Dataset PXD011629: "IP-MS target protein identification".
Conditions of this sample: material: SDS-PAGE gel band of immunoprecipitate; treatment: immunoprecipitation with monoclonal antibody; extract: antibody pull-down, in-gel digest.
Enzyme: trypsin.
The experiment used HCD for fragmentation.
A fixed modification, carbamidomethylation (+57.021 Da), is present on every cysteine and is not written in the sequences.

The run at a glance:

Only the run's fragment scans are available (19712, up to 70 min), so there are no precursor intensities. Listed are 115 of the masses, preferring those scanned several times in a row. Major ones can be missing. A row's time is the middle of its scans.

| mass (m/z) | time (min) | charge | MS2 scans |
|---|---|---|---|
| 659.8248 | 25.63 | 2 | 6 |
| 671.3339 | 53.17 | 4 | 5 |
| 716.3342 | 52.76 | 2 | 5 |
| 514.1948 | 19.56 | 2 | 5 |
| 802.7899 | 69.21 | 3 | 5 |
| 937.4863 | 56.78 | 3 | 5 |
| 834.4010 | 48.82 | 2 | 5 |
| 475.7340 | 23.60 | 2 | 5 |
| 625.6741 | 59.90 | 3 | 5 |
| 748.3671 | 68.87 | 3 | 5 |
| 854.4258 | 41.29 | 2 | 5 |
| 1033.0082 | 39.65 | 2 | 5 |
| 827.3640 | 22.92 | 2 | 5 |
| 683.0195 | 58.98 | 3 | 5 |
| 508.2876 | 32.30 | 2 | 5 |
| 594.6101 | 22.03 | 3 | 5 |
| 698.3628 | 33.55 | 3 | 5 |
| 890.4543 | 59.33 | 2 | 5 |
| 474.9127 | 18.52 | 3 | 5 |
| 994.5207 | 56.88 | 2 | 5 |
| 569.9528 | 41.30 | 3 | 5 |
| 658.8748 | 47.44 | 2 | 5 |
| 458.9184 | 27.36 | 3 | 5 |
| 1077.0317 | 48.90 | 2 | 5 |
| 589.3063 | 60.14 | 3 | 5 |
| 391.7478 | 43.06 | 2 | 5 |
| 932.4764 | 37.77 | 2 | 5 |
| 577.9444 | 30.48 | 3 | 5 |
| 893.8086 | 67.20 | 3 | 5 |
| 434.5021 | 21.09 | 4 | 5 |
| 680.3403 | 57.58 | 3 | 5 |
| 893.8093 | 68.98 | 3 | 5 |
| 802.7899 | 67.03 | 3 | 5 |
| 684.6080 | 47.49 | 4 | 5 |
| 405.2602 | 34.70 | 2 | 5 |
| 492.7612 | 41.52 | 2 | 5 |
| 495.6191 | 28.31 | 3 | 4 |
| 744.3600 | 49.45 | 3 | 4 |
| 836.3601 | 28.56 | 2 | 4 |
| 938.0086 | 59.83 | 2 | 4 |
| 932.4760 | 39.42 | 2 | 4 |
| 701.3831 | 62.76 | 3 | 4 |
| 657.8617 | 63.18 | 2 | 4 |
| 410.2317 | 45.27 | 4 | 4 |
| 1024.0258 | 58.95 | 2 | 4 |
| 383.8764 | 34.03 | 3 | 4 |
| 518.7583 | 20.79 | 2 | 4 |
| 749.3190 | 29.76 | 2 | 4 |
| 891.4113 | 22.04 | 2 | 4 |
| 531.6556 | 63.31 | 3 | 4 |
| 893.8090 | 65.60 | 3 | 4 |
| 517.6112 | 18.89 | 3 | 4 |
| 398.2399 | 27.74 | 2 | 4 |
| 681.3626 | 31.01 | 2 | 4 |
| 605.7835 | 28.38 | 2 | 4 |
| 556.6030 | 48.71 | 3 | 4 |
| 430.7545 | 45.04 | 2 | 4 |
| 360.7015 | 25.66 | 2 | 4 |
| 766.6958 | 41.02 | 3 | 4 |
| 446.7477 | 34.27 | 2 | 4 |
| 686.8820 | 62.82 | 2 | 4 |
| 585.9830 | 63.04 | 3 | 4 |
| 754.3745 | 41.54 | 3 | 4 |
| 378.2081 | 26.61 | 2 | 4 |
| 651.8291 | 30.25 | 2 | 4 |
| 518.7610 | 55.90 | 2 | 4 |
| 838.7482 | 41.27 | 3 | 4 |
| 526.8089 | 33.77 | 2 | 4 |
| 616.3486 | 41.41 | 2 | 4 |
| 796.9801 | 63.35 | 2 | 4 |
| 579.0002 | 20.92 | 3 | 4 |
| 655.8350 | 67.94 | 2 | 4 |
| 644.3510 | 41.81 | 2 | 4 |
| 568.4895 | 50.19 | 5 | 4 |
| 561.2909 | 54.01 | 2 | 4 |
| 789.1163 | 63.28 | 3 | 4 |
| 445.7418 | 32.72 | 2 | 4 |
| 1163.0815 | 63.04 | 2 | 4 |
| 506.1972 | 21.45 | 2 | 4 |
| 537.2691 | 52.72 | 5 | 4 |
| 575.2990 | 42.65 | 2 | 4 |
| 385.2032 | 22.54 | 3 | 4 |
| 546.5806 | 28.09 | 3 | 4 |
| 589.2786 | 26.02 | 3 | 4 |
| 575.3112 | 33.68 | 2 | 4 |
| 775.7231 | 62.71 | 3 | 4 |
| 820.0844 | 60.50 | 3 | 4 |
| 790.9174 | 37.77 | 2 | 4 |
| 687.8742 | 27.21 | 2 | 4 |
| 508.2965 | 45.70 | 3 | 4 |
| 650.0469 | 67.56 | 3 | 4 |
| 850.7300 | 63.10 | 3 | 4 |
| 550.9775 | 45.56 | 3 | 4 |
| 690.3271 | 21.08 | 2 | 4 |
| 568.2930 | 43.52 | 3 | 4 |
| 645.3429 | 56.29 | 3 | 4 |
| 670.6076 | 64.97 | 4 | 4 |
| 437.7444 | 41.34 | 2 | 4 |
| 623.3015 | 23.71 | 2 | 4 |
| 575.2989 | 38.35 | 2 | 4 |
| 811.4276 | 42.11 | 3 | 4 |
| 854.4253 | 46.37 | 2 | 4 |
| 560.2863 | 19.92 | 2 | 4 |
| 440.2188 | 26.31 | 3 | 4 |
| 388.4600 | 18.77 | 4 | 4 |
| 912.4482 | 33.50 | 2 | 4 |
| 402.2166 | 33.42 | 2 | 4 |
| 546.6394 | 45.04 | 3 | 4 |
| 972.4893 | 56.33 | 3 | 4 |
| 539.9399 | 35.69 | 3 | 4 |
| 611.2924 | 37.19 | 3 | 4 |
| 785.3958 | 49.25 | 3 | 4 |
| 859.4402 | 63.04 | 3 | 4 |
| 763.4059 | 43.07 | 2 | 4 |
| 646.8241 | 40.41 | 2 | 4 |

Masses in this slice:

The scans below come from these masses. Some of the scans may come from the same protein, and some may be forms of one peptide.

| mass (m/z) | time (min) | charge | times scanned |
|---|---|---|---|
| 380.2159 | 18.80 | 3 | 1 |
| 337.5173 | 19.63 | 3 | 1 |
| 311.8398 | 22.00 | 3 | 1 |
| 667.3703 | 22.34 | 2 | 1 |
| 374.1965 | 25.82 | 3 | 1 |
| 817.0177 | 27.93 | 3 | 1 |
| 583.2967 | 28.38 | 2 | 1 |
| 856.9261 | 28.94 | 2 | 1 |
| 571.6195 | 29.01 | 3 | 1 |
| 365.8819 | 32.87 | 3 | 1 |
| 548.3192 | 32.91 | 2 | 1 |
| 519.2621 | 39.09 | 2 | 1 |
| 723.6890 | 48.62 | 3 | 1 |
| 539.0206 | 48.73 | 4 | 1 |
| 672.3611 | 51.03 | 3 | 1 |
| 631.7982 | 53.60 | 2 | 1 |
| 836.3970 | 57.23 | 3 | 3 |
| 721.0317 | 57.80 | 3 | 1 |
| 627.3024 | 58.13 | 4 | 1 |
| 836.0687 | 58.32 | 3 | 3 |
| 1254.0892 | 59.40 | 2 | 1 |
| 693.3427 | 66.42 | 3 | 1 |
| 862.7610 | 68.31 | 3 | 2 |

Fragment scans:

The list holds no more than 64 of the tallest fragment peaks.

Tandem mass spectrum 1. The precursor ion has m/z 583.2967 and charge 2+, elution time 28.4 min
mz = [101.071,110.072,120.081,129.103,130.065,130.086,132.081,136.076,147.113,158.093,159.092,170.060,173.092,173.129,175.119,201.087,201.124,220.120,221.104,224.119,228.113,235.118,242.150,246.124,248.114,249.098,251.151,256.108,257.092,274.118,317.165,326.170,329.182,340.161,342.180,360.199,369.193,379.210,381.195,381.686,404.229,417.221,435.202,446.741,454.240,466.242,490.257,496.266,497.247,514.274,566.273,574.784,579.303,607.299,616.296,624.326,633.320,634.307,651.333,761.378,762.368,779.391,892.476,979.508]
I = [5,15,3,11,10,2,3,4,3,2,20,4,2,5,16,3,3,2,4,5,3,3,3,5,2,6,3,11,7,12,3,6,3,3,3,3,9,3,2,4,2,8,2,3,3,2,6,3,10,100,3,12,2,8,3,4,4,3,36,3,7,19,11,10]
Best match: WSIQHPGGQR
Estimated confidence: 0.99
Source protein: Acyl-CoA 6-desaturase (FADS2, O95864, Homo sapiens)
Marked peaks:
- y1, 175.119
- y3, 360.199
- y4, 417.221
- y5, 514.274
- y6, 651.333
- y6 2+, 326.170
- y7, 779.391
- y8, 892.476
- y8 2+, 446.741
- y9, 979.508
- y9 2+, 490.257
- b2, 274.118
- y1-NH3, 158.093
- y7-NH3, 762.368
- y7-NH3 2+, 381.686
- b2-H2O, 256.108
- b3-H2O, 369.193
- b4-H2O, 497.247
- b5-H2O, 634.307
- a2, 246.124
- prec-NH3 2+, 574.784
- int. SI-CO, 173.129
- int. SI, 201.124
- int. HP, 235.118
- int. IQ, 242.150
- int. SIQ, 329.182
- int. PGGQ, 340.161
- int. IQH, 379.210
- int. SIQH, 466.242
- immonium Q, 101.071
- immonium H, 110.072
- immonium W, 159.092

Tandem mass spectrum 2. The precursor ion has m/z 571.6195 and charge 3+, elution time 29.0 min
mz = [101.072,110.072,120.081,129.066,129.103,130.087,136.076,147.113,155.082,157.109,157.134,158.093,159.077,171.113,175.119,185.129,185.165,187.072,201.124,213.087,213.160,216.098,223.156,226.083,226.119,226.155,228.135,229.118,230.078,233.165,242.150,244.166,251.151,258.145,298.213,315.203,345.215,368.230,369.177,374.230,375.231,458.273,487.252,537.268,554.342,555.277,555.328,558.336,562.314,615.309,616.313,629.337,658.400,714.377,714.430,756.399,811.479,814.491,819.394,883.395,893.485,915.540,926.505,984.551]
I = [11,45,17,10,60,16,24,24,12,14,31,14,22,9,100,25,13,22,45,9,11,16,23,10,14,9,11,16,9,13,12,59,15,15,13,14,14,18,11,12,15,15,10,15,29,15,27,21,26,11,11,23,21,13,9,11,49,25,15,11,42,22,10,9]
Best match: ALLANQDSGEVQQDPK
Estimated confidence: 0.90
Source protein: Serine--tRNA ligase, mitochondrial (SARS2, Q9NP81, Homo sapiens)
Marked peaks:
- y1, 147.113
- y2, 244.166
- y4, 487.252
- y5, 615.309
- y6, 714.377
- b2, 185.129
- b3, 298.213
- y1-H2O, 129.103
- y1-NH3, 130.087
- y2-H2O, 226.155
- a2, 157.134
- immonium Q, 101.072

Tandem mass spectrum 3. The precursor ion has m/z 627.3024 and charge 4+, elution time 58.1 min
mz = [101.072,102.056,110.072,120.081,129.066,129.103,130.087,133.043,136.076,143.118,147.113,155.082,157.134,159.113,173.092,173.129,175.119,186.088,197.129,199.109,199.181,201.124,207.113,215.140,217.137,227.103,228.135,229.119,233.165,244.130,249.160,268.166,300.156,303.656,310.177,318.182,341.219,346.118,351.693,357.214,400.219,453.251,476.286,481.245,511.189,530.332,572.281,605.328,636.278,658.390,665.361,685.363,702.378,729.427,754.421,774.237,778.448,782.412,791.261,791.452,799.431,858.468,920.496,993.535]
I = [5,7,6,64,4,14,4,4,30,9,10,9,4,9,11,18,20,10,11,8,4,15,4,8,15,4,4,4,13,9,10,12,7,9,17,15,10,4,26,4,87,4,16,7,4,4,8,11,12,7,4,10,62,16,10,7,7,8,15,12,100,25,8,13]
Best match: ANCSDNEFTQALTAAIPPESLTR
Estimated confidence: 0.90
Source protein: MICOS complex subunit MIC60 (IMMT, Q16891, Homo sapiens)
Marked peaks:
- y1, 175.119
- y4, 476.286
- y5, 605.328
- y6, 702.378
- y6 2+, 351.693
- y7, 799.431
- y7 2+, 400.219
- y16 2+, 858.468
- b2, 186.088
- b3, 346.118
- b7, 791.261
- y7-NH3, 782.412
- b7-NH3, 774.237
- int. TA-H2O, 155.082
- int. TA, 173.092
- int. SL-CO, 173.129
- int. LT-H2O, 197.129
- int. PE-CO, 199.109
- int. SL, 201.124
- int. LT, 215.140
- int. PE, 227.103
- int. TAA, 244.130
- int. ALTA, 357.214
- immonium Q, 101.072
- immonium E, 102.056
- immonium F, 120.081
- immonium C(cam), 133.043

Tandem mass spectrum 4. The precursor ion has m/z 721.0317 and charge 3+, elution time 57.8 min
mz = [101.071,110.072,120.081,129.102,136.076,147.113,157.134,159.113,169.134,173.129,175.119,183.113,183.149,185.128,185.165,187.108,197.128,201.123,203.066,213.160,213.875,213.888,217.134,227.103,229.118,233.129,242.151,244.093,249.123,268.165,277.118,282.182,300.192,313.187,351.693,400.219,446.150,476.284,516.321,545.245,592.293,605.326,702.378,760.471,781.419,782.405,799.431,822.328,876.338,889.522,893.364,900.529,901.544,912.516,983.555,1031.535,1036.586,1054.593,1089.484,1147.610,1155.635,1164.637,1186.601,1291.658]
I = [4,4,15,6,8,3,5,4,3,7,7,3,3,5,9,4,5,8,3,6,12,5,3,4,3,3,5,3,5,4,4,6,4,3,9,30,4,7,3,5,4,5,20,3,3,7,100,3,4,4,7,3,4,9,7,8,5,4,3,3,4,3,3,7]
Compared with scan 3, this peptide measures about 345.11 Da lighter. The peaks in common include that scan's y1, y4, y5, y6, y6 2+, y7 and y7 2+. Moved by the same mass: scan 3's b7 to 446.150 (b4 here).
Best match: SDNEFTQALTAAIPPESLTR
Estimated confidence: 0.99
Source protein: MICOS complex subunit MIC60 (IMMT, Q16891, Homo sapiens)
Marked peaks:
- y1, 175.119
- y4, 476.284
- y5, 605.326
- y6, 702.378
- y6 2+, 351.693
- y7, 799.431
- y7 2+, 400.219
- y8, 912.516
- y9, 983.555
- y10, 1054.593
- y11, 1155.635
- b2, 203.066
- b4, 446.150
- b7, 822.328
- b8, 893.364
- y7-H2O, 781.419
- y7-NH3, 782.405
- y10-H2O, 1036.586
- b8-NH3, 876.338
- b10-H2O, 1089.484
- int. AL-CO, 157.134
- int. SL-CO, 173.129
- int. SL-H2O, 183.113
- int. AL, 185.128
- int. SL, 201.123
- int. PE, 227.103
- int. NE, 244.093
- int. FT, 249.123
- int. EF, 277.118
- int. AIP, 282.182
- int. QAL, 313.187
- immonium Q, 101.071
- immonium F, 120.081

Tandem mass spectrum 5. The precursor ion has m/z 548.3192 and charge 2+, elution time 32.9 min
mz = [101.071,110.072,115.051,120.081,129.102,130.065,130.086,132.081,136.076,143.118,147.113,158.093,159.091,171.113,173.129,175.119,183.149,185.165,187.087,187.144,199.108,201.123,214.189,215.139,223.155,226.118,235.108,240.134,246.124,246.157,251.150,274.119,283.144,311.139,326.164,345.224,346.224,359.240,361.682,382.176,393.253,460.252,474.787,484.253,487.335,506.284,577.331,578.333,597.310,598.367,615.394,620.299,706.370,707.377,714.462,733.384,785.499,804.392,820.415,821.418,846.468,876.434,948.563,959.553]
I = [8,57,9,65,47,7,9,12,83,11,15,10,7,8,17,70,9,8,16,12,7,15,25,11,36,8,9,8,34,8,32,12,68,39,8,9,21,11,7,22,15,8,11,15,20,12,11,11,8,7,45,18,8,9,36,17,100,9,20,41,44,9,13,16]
Best match: FYAVQKLAR
Estimated confidence: 0.99
Source protein: MICOS complex subunit MIC60 (IMMT, Q16891, Homo sapiens)
Marked peaks:
- y1, 175.119
- y2, 246.157
- y3, 359.240
- y4, 487.335
- y5, 615.394
- y6, 714.462
- y7, 785.499
- y7 2+, 393.253
- y8, 948.563
- y8 2+, 474.787
- b2, 311.139
- b3, 382.176
- y1-NH3, 158.093
- y5-NH3, 598.367
- a2, 283.144
- int. AV-CO, 143.118
- int. AV, 171.113
- int. YA, 235.108
- immonium Q, 101.071
- immonium F, 120.081
- immonium Y, 136.076
Likely interfering peptide: HLLIGVSSDR (2+), giving b2 251.150, y6 620.299, y7 733.384, y8 846.468, y9 959.553

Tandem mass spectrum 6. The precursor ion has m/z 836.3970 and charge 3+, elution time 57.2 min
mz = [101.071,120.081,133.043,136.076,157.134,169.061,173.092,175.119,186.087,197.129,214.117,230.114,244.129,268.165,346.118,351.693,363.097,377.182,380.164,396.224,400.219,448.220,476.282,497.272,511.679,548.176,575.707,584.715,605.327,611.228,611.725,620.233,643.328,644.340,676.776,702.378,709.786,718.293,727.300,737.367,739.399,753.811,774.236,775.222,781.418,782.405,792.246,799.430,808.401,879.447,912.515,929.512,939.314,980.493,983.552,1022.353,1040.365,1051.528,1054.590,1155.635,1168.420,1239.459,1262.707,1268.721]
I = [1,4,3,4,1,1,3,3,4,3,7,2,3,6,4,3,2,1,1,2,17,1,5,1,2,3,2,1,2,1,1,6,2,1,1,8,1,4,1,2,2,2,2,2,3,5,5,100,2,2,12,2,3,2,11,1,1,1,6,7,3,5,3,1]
Relative to scan 3, the neutral mass is about 0.99 Da heavier. The peaks in common include that scan's b3, y1, y4, y5, y6, y6 2+, y7 and y7 2+. Shifted by that mass: that scan's b7 to 792.246.
Best match: ANCSDN[Deamidated]EFTQALTAAIPPESLTR
Estimated confidence: 0.95
Source protein: MICOS complex subunit MIC60 (IMMT, Q16891, Homo sapiens)
Marked peaks:
- y1, 175.119
- y4, 476.282
- y5, 605.327
- y6, 702.378
- y6 2+, 351.693
- y7, 799.430
- y7 2+, 400.219
- y8, 912.515
- y9, 983.552
- y10, 1054.590
- y11, 1155.635
- y12, 1268.721
- b2, 186.087
- b3, 346.118
- b5, 548.176
- b7, 792.246
- b8, 939.314
- b9, 1040.365
- b10, 1168.420
- b11, 1239.459
- y7-H2O, 781.418
- y7-NH3, 782.405
- b2-NH3, 169.061
- b7-H2O, 774.236
- b7-NH3, 775.222
- b9-H2O, 1022.353
- int. TA, 173.092
- int. TQ, 230.114
- int. TAA, 244.129
- int. CSD, 363.097
- int. FTQ, 377.182
- int. FTQA, 448.220
- immonium Q, 101.071
- immonium F, 120.081
- immonium C(cam), 133.043

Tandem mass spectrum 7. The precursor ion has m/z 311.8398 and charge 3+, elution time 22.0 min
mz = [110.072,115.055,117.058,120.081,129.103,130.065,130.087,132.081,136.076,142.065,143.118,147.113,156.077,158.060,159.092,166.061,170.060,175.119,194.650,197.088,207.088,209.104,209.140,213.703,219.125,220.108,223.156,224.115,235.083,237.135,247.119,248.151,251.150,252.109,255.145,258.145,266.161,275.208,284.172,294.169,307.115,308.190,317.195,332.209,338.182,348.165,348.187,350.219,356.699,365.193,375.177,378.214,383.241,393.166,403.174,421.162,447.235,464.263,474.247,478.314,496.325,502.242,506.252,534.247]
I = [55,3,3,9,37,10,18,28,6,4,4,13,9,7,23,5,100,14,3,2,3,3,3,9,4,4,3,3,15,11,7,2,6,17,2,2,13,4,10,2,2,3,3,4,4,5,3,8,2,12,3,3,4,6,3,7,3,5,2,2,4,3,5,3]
Best match: WNHLVHK
Estimated confidence: 0.99
Source protein: Acyl-CoA 6-desaturase (FADS2, O95864, Homo sapiens)
Marked peaks:
- y1, 147.113
- y2, 284.172
- y3, 383.241
- y4, 496.325
- y5 2+, 317.195
- y1-H2O, 129.103
- y1-NH3, 130.087
- y2-H2O, 266.161
- y4-H2O, 478.314
- b3-NH3, 421.162
- b4-NH3, 534.247
- int. HLV, 350.219
- int. NHL, 365.193
- int. NHLV, 464.263
- immonium H, 110.072
- immonium W, 159.092

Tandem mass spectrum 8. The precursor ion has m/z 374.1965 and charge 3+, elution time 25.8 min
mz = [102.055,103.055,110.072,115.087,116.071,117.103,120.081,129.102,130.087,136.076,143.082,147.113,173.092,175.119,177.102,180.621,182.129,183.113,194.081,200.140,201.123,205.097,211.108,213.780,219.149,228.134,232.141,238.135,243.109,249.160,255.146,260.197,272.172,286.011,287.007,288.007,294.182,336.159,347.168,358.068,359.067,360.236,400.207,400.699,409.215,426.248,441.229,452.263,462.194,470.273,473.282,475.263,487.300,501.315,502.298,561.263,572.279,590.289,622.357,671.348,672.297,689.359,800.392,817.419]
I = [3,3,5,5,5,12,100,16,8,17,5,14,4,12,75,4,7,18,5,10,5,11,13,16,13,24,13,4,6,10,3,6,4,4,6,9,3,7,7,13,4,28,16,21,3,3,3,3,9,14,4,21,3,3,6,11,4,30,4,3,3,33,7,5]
Best match: GFVQVDDGRK
Estimated confidence: 0.99
Source protein: Arginine--tRNA ligase, cytoplasmic (RARS1, P54136, Homo sapiens)
Marked peaks:
- y1, 147.113
- y3, 360.236
- y3 2+, 180.621
- y4, 475.263
- y4 2+, 238.135
- y5, 590.289
- y6, 689.359
- y7, 817.419
- y7 2+, 409.215
- b2, 205.097
- y1-H2O, 129.102
- y1-NH3, 130.087
- y5-H2O, 572.279
- y6-H2O, 671.348
- y7-NH3, 800.392
- y7-H2O 2+, 400.207
- y7-NH3 2+, 400.699
- a2, 177.102
- int. VQ-CO, 200.140
- int. VQ, 228.134
- immonium F, 120.081

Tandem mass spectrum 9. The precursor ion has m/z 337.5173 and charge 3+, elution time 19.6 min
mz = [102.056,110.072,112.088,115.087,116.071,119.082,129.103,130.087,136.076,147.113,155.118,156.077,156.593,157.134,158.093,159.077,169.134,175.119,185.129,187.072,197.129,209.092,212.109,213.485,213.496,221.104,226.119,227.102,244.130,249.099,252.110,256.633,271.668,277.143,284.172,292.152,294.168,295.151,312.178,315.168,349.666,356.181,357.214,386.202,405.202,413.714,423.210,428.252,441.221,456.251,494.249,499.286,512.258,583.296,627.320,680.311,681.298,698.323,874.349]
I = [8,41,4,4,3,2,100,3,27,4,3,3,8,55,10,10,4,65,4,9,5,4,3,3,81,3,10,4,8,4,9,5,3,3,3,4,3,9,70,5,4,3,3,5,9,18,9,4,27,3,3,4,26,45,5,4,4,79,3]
Best match: ALKDAAEHR
Estimated confidence: 0.99
Source protein: Small ribosomal subunit protein mS26 (MRPS26, Q9BYN8, Homo sapiens)
Marked peaks:
- y1, 175.119
- y2, 312.178
- y2 2+, 156.593
- y3, 441.221
- y4, 512.258
- y4 2+, 256.633
- y5, 583.296
- y5 2+, 292.152
- y6, 698.323
- y6 2+, 349.666
- y7 2+, 413.714
- b2, 185.129
- b4, 428.252
- b5, 499.286
- y1-NH3, 158.093
- y2-H2O, 294.168
- y2-NH3, 295.151
- y3-H2O, 423.210
- y3-H2O 2+, 212.109
- y4-H2O, 494.249
- y6-H2O, 680.311
- y6-NH3, 681.298
- y7-NH3 2+, 405.202
- a2, 157.134
- int. DA-CO, 159.077
- int. DA, 187.072
- int. KD, 244.130
- int. KDA, 315.168
- int. LKD, 357.214
- int. KDAA, 386.202
- immonium E, 102.056
- immonium H, 110.072
- immonium R-NH3, 112.088

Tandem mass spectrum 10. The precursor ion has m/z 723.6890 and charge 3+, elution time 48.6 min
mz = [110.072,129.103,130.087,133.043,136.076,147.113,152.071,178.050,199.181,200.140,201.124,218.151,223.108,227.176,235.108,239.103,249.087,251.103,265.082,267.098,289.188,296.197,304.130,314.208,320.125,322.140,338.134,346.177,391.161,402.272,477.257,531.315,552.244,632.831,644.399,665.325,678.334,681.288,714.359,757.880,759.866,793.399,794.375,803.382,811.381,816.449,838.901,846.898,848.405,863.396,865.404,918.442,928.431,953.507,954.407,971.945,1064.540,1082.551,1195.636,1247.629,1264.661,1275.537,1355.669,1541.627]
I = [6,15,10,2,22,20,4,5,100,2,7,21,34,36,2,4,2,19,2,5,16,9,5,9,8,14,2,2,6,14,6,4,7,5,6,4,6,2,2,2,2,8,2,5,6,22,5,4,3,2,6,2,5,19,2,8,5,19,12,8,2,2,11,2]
Best match: unknown

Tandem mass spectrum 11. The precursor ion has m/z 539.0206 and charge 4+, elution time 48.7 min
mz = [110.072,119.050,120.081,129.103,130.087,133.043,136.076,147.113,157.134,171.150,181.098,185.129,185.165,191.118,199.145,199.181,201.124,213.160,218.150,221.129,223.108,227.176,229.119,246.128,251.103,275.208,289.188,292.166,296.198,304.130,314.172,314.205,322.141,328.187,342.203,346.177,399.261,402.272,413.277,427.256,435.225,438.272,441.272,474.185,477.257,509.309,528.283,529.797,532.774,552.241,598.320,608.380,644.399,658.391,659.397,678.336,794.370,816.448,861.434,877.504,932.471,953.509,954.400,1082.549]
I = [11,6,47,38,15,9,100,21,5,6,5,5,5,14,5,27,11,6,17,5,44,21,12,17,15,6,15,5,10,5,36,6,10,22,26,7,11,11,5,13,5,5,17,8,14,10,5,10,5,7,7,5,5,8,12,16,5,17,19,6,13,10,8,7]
Best match: LLSYASYCIEHGDLELAAK
Estimated confidence: 0.99
Source protein: MICOS complex subunit MIC60 (IMMT, Q16891, Homo sapiens)
Marked peaks:
- y1, 147.113
- y2, 218.150
- y3, 289.188
- y4, 402.272
- y6, 644.399
- y8, 816.448
- y9, 953.509
- y9 2+, 477.257
- y10, 1082.549
- y11 2+, 598.320
- y12 2+, 678.336
- b2, 227.176
- b3, 314.205
- y1-H2O, 129.103
- y1-NH3, 130.087
- y2-NH3, 201.124
- y10-H2O 2+, 532.774
- b3-H2O, 296.198
- a2, 199.181
- int. SYA-H2O, 304.130
- int. ELA, 314.172
- int. SYA, 322.141
- int. LELA, 427.256
- int. LSYA, 435.225
- immonium H, 110.072
- immonium C(cam), 133.043
- immonium Y, 136.076

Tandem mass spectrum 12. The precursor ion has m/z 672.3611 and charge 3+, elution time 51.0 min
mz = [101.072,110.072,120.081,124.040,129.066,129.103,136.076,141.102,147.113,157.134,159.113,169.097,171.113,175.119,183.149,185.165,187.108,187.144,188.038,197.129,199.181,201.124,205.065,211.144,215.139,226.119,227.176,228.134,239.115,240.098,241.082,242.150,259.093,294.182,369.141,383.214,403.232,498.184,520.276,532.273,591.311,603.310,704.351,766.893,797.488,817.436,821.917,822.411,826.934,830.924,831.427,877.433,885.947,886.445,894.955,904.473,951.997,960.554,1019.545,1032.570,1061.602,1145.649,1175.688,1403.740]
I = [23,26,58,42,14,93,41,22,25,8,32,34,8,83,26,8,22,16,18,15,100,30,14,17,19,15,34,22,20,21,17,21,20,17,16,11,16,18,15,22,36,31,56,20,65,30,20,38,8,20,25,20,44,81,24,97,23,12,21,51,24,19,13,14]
Best match: LLQQEEEIKSLTAEIDR
Estimated confidence: 0.99
Source protein: Arginine--tRNA ligase, cytoplasmic (RARS1, P54136, Homo sapiens)
Marked peaks:
- y1, 175.119
- y3, 403.232
- y4, 532.273
- y5, 603.310
- y6, 704.351
- y7, 817.436
- y8, 904.473
- y9, 1032.570
- y10, 1145.649
- y12, 1403.740
- y13 2+, 766.893
- y14 2+, 830.924
- y15 2+, 894.955
- b2, 227.176
- y14-H2O 2+, 821.917
- y14-NH3 2+, 822.411
- y15-H2O 2+, 885.947
- y15-NH3 2+, 886.445
- b10-NH3 2+, 591.311
- a2, 199.181
- int. LT-CO, 187.144
- int. LT-H2O, 197.129
- int. SL, 201.124
- int. LT, 215.139
- int. EE-H2O, 241.082
- int. LQ, 242.150
- int. EE, 259.093
- immonium Q, 101.072
- y14 2+ M+1, 831.427

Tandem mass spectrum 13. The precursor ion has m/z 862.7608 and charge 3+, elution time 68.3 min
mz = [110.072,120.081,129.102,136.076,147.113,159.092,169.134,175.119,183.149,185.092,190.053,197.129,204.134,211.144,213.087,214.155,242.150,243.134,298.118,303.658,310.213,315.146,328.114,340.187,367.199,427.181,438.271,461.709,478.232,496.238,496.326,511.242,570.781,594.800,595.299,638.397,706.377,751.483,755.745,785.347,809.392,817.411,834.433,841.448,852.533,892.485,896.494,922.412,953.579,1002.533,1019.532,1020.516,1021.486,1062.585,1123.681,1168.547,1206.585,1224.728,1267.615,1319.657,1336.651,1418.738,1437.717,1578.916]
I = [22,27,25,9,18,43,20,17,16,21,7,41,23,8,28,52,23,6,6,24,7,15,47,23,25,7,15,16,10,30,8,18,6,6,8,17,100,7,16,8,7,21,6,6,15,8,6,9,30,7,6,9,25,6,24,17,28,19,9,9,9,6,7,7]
Best match: DPDVNMLHVFVLGEWQPIEYGK
Estimated confidence: 0.99
Source protein: Acyl-CoA 6-desaturase (FADS2, O95864, Homo sapiens)
Marked peaks:
- y1, 147.113
- y2, 204.134
- y3, 367.199
- y4, 496.238
- y6, 706.377
- y7, 834.433
- y8, 1020.516
- y10, 1206.585
- y11, 1319.657
- y12, 1418.738
- b2, 213.087
- b3, 328.114
- b4, 427.181
- b7, 785.347
- b8, 922.412
- b8 2+, 461.709
- b9, 1021.486
- b9 2+, 511.242
- b10, 1168.547
- b11, 1267.615
- b13, 1437.717
- y1-H2O, 129.102
- y4-H2O, 478.232
- y7-NH3, 817.411
- a2, 185.092
- int. PI-CO, 183.149
- int. PI, 211.144
- int. IE, 243.134
- int. WQ, 315.146
- int. PIE, 340.187
- immonium H, 110.072
- immonium F, 120.081
- immonium Y, 136.076
- immonium W, 159.092

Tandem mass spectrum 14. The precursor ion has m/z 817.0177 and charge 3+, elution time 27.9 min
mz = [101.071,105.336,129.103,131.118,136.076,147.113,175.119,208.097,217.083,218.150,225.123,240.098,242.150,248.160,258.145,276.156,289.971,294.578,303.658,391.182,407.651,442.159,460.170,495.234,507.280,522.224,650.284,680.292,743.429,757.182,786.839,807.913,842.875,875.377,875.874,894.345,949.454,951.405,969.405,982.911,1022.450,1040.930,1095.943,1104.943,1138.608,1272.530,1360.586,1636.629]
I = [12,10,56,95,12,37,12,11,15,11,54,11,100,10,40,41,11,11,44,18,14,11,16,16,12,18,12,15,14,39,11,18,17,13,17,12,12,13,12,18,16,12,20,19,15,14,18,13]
Best match: LQQDSEIM[Oxidation]ESSYKEDQMDEK
Estimated confidence: 0.99
Source protein: GPI-anchor transamidase (PIGK, Q92643, Homo sapiens)
Marked peaks:
- y1, 147.113
- y2, 276.156
- y3, 391.182
- y4, 522.224
- y5, 650.284
- y7, 894.345
- y8, 1022.450
- y11 2+, 680.292
- y16 2+, 982.911
- b2, 242.150
- b14 2+, 842.875
- y1-H2O, 129.103
- y2-H2O, 258.145
- y18-NH3 2+, 1095.943
- b2-NH3, 225.123
- int. SE, 217.083
- int. QDSE, 460.170
- immonium Q, 101.071
- immonium Y, 136.076

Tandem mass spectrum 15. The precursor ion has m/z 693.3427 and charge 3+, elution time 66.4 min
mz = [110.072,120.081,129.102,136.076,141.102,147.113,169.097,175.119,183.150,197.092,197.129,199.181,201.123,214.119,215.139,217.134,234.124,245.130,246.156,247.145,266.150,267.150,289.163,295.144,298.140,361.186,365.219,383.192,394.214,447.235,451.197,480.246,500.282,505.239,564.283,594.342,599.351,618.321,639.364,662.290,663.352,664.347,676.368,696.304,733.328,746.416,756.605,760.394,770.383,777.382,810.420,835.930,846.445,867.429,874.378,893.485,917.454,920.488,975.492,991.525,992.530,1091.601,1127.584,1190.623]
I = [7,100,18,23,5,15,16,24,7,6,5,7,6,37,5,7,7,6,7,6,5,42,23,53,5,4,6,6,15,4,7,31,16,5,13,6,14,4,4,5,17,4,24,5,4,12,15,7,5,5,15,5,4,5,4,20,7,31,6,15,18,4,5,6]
Best match: VNMPPAVDPAEFFVLM[Oxidation]ER
Estimated confidence: 0.90
Source protein: Small ribosomal subunit protein mS26 (MRPS26, Q9BYN8, Homo sapiens)
Marked peaks:
- y1, 175.119
- y3, 451.197
- y4, 564.283
- y5, 663.352
- y6, 810.420
- y13 2+, 770.383
- y15 2+, 867.429
- b2, 214.119
- y4-CH4SO, 500.282
- y5-CH4SO, 599.351
- y6-CH4SO, 746.416
- y7-CH4SO, 893.485
- y10-CH4SO, 1190.623
- b2-NH3, 197.092
- int. PPA, 266.150
- int. PAE, 298.140
- int. PPAV, 365.219
- int. PAVD, 383.192
- int. FFV, 394.214
- int. PPAVD, 480.246
- immonium F, 120.081

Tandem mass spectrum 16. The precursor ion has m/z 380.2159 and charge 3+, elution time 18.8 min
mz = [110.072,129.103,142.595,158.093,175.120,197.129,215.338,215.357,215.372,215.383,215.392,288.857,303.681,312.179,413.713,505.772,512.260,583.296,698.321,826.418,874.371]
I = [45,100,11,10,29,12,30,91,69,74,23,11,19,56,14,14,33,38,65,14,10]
Compared with scan 9, the neutral mass is about 128.10 Da heavier. The peaks in common include scan 9's y1, y2, y4, y5, y6 and y7 2+.
Best match: KALKDAAEHR
Estimated confidence: 0.99
Source protein: Small ribosomal subunit protein mS26 (MRPS26, Q9BYN8, Homo sapiens)
Marked peaks:
- y1, 175.120
- y2, 312.179
- y4, 512.260
- y5, 583.296
- y6, 698.321
- y7, 826.418
- y7 2+, 413.713
- y9 2+, 505.772
- y1-NH3, 158.093
- immonium H, 110.072

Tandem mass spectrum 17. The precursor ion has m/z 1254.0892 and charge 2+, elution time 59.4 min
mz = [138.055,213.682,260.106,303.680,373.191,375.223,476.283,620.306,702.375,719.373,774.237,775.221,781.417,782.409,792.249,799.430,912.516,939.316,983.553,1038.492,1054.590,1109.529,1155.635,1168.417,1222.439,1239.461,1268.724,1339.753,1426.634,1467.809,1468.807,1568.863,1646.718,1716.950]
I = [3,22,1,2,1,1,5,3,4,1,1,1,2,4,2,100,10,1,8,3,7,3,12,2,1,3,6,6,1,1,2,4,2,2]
Same neutral mass as scan 6, at another charge, but 2 min later. A modification may sit on another residue here, which would move the fragments between the two sites. Recurring here: scan 6's y4, y6, y7, y8, y9, y10, y11 and y12.
Best match: AN[Deamidated]CSDNEFTQALTAAIPPESLTR
Estimated confidence: 0.65
Competing matches: ANCSDN[Deamidated]EFTQALTAAIPPESLTR, probability 0.30
Source protein: MICOS complex subunit MIC60 (IMMT, Q16891, Homo sapiens)
Marked peaks (best match):
- y4, 476.283
- y6, 702.375
- y7, 799.430
- y8, 912.516
- y9, 983.553
- y10, 1054.590
- y11, 1155.635
- y12, 1268.724
- y13, 1339.753
- y14, 1467.809
- y15, 1568.863
- b7, 792.249
- b8, 939.316
- b10, 1168.417
- b11, 1239.461
- y7-H2O, 781.417
- y7-NH3, 782.409
- b7-H2O, 774.237
- b7-NH3, 775.221
- b11-NH3, 1222.439
- y14 M+1, 1468.807

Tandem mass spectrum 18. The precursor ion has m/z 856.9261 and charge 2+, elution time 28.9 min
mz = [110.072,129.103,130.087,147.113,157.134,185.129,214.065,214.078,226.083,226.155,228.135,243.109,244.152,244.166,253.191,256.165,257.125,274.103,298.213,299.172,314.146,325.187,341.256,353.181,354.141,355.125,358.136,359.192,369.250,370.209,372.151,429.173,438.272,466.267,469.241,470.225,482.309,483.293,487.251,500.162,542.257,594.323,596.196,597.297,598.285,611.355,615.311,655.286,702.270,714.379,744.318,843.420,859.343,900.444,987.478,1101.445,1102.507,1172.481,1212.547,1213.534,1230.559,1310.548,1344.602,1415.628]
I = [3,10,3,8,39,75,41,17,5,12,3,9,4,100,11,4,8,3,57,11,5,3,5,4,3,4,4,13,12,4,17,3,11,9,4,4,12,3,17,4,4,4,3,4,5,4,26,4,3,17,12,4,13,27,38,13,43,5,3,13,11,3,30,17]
Same neutral mass as scan 2, in a different charge state and at about the same time. Shared peaks include scan 2's b2, b3, y1, y2, y4, y5 and y6.
Best match: ALLANQDSGEVQQDPK
Estimated confidence: 0.99
Source protein: Serine--tRNA ligase, mitochondrial (SARS2, Q9NP81, Homo sapiens)
Marked peaks:
- y1, 147.113
- y2, 244.166
- y3, 359.192
- y4, 487.251
- y5, 615.311
- y6, 714.379
- y7, 843.420
- y8, 900.444
- y9, 987.478
- y10, 1102.507
- y11, 1230.559
- y12, 1344.602
- b2, 185.129
- b3, 298.213
- b4, 369.250
- b5, 483.293
- b6, 611.355
- y1-H2O, 129.103
- y1-NH3, 130.087
- y2-H2O, 226.155
- y4-H2O, 469.241
- y4-NH3, 470.225
- y5-H2O, 597.297
- y5-NH3, 598.285
- y11-H2O, 1212.547
- y11-NH3, 1213.534
- b5-NH3, 466.267
- b6-NH3, 594.323
- a2, 157.134
- a4, 341.256
- int. VQ, 228.135
- int. NQ, 243.109
- int. QQ, 257.125
- int. SGE, 274.103
- int. LAN, 299.172
- int. ANQ, 314.146
- int. NQD, 358.136
- int. QQD, 372.151
- int. ANQD, 429.173

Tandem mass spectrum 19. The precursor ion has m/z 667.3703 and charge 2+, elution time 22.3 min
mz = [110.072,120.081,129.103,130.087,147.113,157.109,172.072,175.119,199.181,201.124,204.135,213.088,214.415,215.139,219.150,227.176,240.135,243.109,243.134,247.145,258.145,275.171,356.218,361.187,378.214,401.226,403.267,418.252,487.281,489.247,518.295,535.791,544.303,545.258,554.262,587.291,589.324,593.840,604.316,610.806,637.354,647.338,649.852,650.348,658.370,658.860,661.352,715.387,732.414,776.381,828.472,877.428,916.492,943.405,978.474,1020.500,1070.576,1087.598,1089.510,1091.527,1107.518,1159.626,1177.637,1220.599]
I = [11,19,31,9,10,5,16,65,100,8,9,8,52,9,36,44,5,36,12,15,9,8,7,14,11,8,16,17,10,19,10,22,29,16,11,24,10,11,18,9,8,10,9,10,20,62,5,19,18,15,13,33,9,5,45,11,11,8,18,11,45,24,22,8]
Best match: FVNQLKGESRR
Estimated confidence: 0.99
Source protein: MICOS complex subunit MIC60 (IMMT, Q16891, Homo sapiens)
Marked peaks:
- y1, 175.119
- y3, 418.252
- y5, 604.316
- y6, 732.414
- y8 2+, 487.281
- y9, 1087.598
- y9 2+, 544.303
- y10 2+, 593.840
- b2, 247.145
- b3, 361.187
- b4, 489.247
- b8, 916.492
- b10, 1159.626
- y1-H2O, 157.109
- y3-NH3, 401.226
- y5-NH3, 587.291
- y6-NH3, 715.387
- y7-NH3, 828.472
- y9-NH3, 1070.576
- y9-NH3 2+, 535.791
- a2, 219.150
- prec-H2O 2+, 658.370
- prec-NH3 2+, 658.860
- int. NQ, 243.109
- immonium F, 120.081

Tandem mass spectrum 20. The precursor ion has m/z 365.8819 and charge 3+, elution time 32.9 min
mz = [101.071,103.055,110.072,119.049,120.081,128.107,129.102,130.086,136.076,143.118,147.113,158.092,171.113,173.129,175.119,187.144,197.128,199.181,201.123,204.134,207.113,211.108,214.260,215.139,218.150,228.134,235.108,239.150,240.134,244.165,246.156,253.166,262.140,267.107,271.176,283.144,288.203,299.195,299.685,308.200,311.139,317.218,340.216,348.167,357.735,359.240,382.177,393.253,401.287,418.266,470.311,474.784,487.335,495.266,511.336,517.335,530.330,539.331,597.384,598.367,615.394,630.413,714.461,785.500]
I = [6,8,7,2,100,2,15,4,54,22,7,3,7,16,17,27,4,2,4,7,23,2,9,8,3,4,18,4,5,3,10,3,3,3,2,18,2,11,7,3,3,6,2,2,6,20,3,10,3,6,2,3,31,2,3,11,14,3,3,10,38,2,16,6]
Same neutral mass as scan 5, in a different charge state and at about the same time. The peaks in common include that scan's y2, y3, y4, y5, y6, y7, y7 2+ and y8 2+.
Best match: FYAVQKLAR
Estimated confidence: 0.99
Source protein: MICOS complex subunit MIC60 (IMMT, Q16891, Homo sapiens)
Marked peaks:
- y1, 175.119
- y2, 246.156
- y3, 359.240
- y4, 487.335
- y5, 615.394
- y5 2+, 308.200
- y6, 714.461
- y6 2+, 357.735
- y7, 785.500
- y7 2+, 393.253
- y8 2+, 474.784
- b2, 311.139
- b3, 382.177
- y1-NH3, 158.092
- y4-NH3, 470.311
- y5-NH3, 598.367
- y5-NH3 2+, 299.685
- a2, 283.144
- int. AV-CO, 143.118
- int. AV, 171.113
- int. YA-CO, 207.113
- int. VQ, 228.134
- int. YA, 235.108
- immonium Q, 101.071
- immonium F, 120.081
- immonium Y, 136.076

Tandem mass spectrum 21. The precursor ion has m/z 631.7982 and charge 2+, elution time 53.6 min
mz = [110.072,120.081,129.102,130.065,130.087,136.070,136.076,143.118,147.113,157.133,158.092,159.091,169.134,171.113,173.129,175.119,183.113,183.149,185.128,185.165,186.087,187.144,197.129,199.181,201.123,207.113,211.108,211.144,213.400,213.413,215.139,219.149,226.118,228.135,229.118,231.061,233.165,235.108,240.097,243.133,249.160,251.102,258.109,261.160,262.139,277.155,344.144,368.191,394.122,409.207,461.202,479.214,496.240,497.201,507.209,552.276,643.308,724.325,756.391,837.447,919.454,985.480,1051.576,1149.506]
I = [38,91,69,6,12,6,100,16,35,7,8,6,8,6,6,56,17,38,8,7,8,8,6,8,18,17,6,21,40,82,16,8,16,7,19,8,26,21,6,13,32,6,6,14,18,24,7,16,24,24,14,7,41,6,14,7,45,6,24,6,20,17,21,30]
Best match: LN[Deamidated]DYIFSFDK
Estimated confidence: 0.98
Source protein: Arginine--tRNA ligase, cytoplasmic (RARS1, P54136, Homo sapiens)
Marked peaks:
- y1, 147.113
- y2, 262.139
- y3, 409.207
- y4, 496.240
- y5, 643.308
- y6, 756.391
- y7, 919.454
- y9, 1149.506
- b2, 229.118
- b3, 344.144
- b4, 507.209
- y1-H2O, 129.102
- y1-NH3, 130.087
- y4-NH3, 479.214
- b2-H2O, 211.108
- a2, 201.123
- int. N[Deamidated]DY, 394.122
- int. FSFD, 497.201
- immonium F, 120.081
- immonium Y, 136.076

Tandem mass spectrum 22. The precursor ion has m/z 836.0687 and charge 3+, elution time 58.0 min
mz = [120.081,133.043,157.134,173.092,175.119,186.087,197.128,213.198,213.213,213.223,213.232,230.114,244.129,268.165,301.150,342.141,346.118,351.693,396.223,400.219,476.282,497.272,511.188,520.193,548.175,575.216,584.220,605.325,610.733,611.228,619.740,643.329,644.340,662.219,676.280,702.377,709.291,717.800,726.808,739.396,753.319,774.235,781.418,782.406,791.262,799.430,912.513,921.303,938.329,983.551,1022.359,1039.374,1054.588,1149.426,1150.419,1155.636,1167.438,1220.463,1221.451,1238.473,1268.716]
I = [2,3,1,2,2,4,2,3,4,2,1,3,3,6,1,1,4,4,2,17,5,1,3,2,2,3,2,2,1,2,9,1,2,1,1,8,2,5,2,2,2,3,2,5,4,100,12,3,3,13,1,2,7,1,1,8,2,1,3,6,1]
The same neutral mass as scan 3, in a different charge state and at about the same time. The peaks in common include that scan's b7, y1, y4, y5, y6, y6 2+, y7 and y7 2+.
Best match: ANCSDNEFTQALTAAIPPESLTR
Estimated confidence: 0.99
Source protein: MICOS complex subunit MIC60 (IMMT, Q16891, Homo sapiens)
Marked peaks:
- y1, 175.119
- y4, 476.282
- y5, 605.325
- y6, 702.377
- y6 2+, 351.693
- y7, 799.430
- y7 2+, 400.219
- y8, 912.513
- y9, 983.551
- y10, 1054.588
- y11, 1155.636
- y12, 1268.716
- b2, 186.087
- b3, 346.118
- b5, 548.175
- b6, 662.219
- b7, 791.262
- b8, 938.329
- b9, 1039.374
- b10, 1167.438
- b11, 1238.473
- y7-H2O, 781.418
- y7-NH3, 782.406
- b7-NH3, 774.235
- b8-NH3, 921.303
- b9-NH3, 1022.359
- b10-H2O, 1149.426
- b10-NH3, 1150.419
- b11-H2O, 1220.463
- b11-NH3, 1221.451
- int. TA, 173.092
- int. TQ, 230.114
- int. TAA, 244.129
- int. TQA, 301.150
- immonium F, 120.081
- immonium C(cam), 133.043

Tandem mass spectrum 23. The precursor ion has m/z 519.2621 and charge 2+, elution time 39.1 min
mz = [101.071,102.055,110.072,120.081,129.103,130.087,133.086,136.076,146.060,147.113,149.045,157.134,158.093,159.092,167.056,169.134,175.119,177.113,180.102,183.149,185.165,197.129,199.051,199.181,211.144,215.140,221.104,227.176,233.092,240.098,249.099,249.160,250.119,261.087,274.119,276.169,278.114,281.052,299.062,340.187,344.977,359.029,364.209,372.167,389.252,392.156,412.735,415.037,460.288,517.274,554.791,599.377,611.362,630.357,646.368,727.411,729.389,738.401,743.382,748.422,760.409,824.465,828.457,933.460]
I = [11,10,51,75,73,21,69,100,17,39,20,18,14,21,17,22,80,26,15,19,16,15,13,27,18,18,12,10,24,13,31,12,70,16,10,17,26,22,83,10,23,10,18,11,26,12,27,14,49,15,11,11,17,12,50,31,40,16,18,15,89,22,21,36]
Best match: NYNWAITR
Estimated confidence: 0.99
Source protein: Small ribosomal subunit protein mS26 (MRPS26, Q9BYN8, Homo sapiens)
Marked peaks:
- y1, 175.119
- y2, 276.169
- y3, 389.252
- y4, 460.288
- y5, 646.368
- y6, 760.409
- b2, 278.114
- b3, 392.156
- y1-NH3, 158.093
- y6-NH3, 743.382
- b2-NH3, 261.087
- a2, 250.119
- int. NWA, 372.167
- immonium Y, 136.076
- immonium W, 159.092

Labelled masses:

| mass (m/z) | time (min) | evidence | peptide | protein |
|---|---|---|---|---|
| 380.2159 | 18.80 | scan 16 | KALKDAAEHR | MRPS26 |
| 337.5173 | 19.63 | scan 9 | ALKDAAEHR | MRPS26 |
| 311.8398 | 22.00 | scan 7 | WNHLVHK | FADS2 |
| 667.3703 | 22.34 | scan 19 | FVNQLKGESRR | IMMT |
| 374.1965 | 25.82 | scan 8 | GFVQVDDGRK | RARS1 |
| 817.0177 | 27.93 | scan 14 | LQQDSEIM[Oxidation]ESSYKEDQMDEK | PIGK |
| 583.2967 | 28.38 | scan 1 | WSIQHPGGQR | FADS2 |
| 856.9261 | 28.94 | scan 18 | ALLANQDSGEVQQDPK | SARS2 |
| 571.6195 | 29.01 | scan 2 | ALLANQDSGEVQQDPK | SARS2 |
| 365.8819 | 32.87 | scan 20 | FYAVQKLAR | IMMT |
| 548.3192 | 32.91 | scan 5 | FYAVQKLAR | IMMT |
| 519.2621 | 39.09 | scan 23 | NYNWAITR | MRPS26 |
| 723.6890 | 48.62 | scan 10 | not assigned | - |
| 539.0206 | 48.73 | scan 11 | LLSYASYCIEHGDLELAAK | IMMT |
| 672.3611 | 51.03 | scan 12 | LLQQEEEIKSLTAEIDR | RARS1 |
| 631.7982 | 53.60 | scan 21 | LN[Deamidated]DYIFSFDK | RARS1 |
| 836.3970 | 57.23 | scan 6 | ANCSDN[Deamidated]EFTQALTAAIPPESLTR | IMMT |
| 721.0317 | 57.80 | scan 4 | SDNEFTQALTAAIPPESLTR | IMMT |
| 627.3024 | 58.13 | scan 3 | ANCSDNEFTQALTAAIPPESLTR | IMMT |
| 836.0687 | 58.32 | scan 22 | ANCSDNEFTQALTAAIPPESLTR | IMMT |
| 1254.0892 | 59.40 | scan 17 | AN[Deamidated]CSDNEFTQALTAAIPPESLTR (site uncertain) | IMMT |
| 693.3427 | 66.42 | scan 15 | VNMPPAVDPAEFFVLM[Oxidation]ER | MRPS26 |
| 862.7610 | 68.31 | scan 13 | DPDVNMLHVFVLGEWQPIEYGK | FADS2 |

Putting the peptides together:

- Scans 1, 7 and 13: 3 peptides of Acyl-CoA 6-desaturase (FADS2, O95864, Homo sapiens). These scans cover residues 49-58, 193-199 and 230-251 of its 444 residues.
- Scans 3, 4, 5, 6, 11, 17, 19, 20 and 22: 5 peptides of MICOS complex subunit MIC60 (IMMT, Q16891, Homo sapiens). These scans cover residues 601-623, 635-643 and 690-719 of its 758 residues.
- Scans 8, 12 and 21: 3 peptides of Arginine--tRNA ligase, cytoplasmic (RARS1, P54136, Homo sapiens). These scans cover residues 12-28, 353-362 and 513-522 of its 660 residues.
- Scans 9, 15, 16 and 23: 4 peptides of Small ribosomal subunit protein mS26 (MRPS26, Q9BYN8, Homo sapiens). These scans cover residues 42-59, 94-103 and 186-193 of its 205 residues.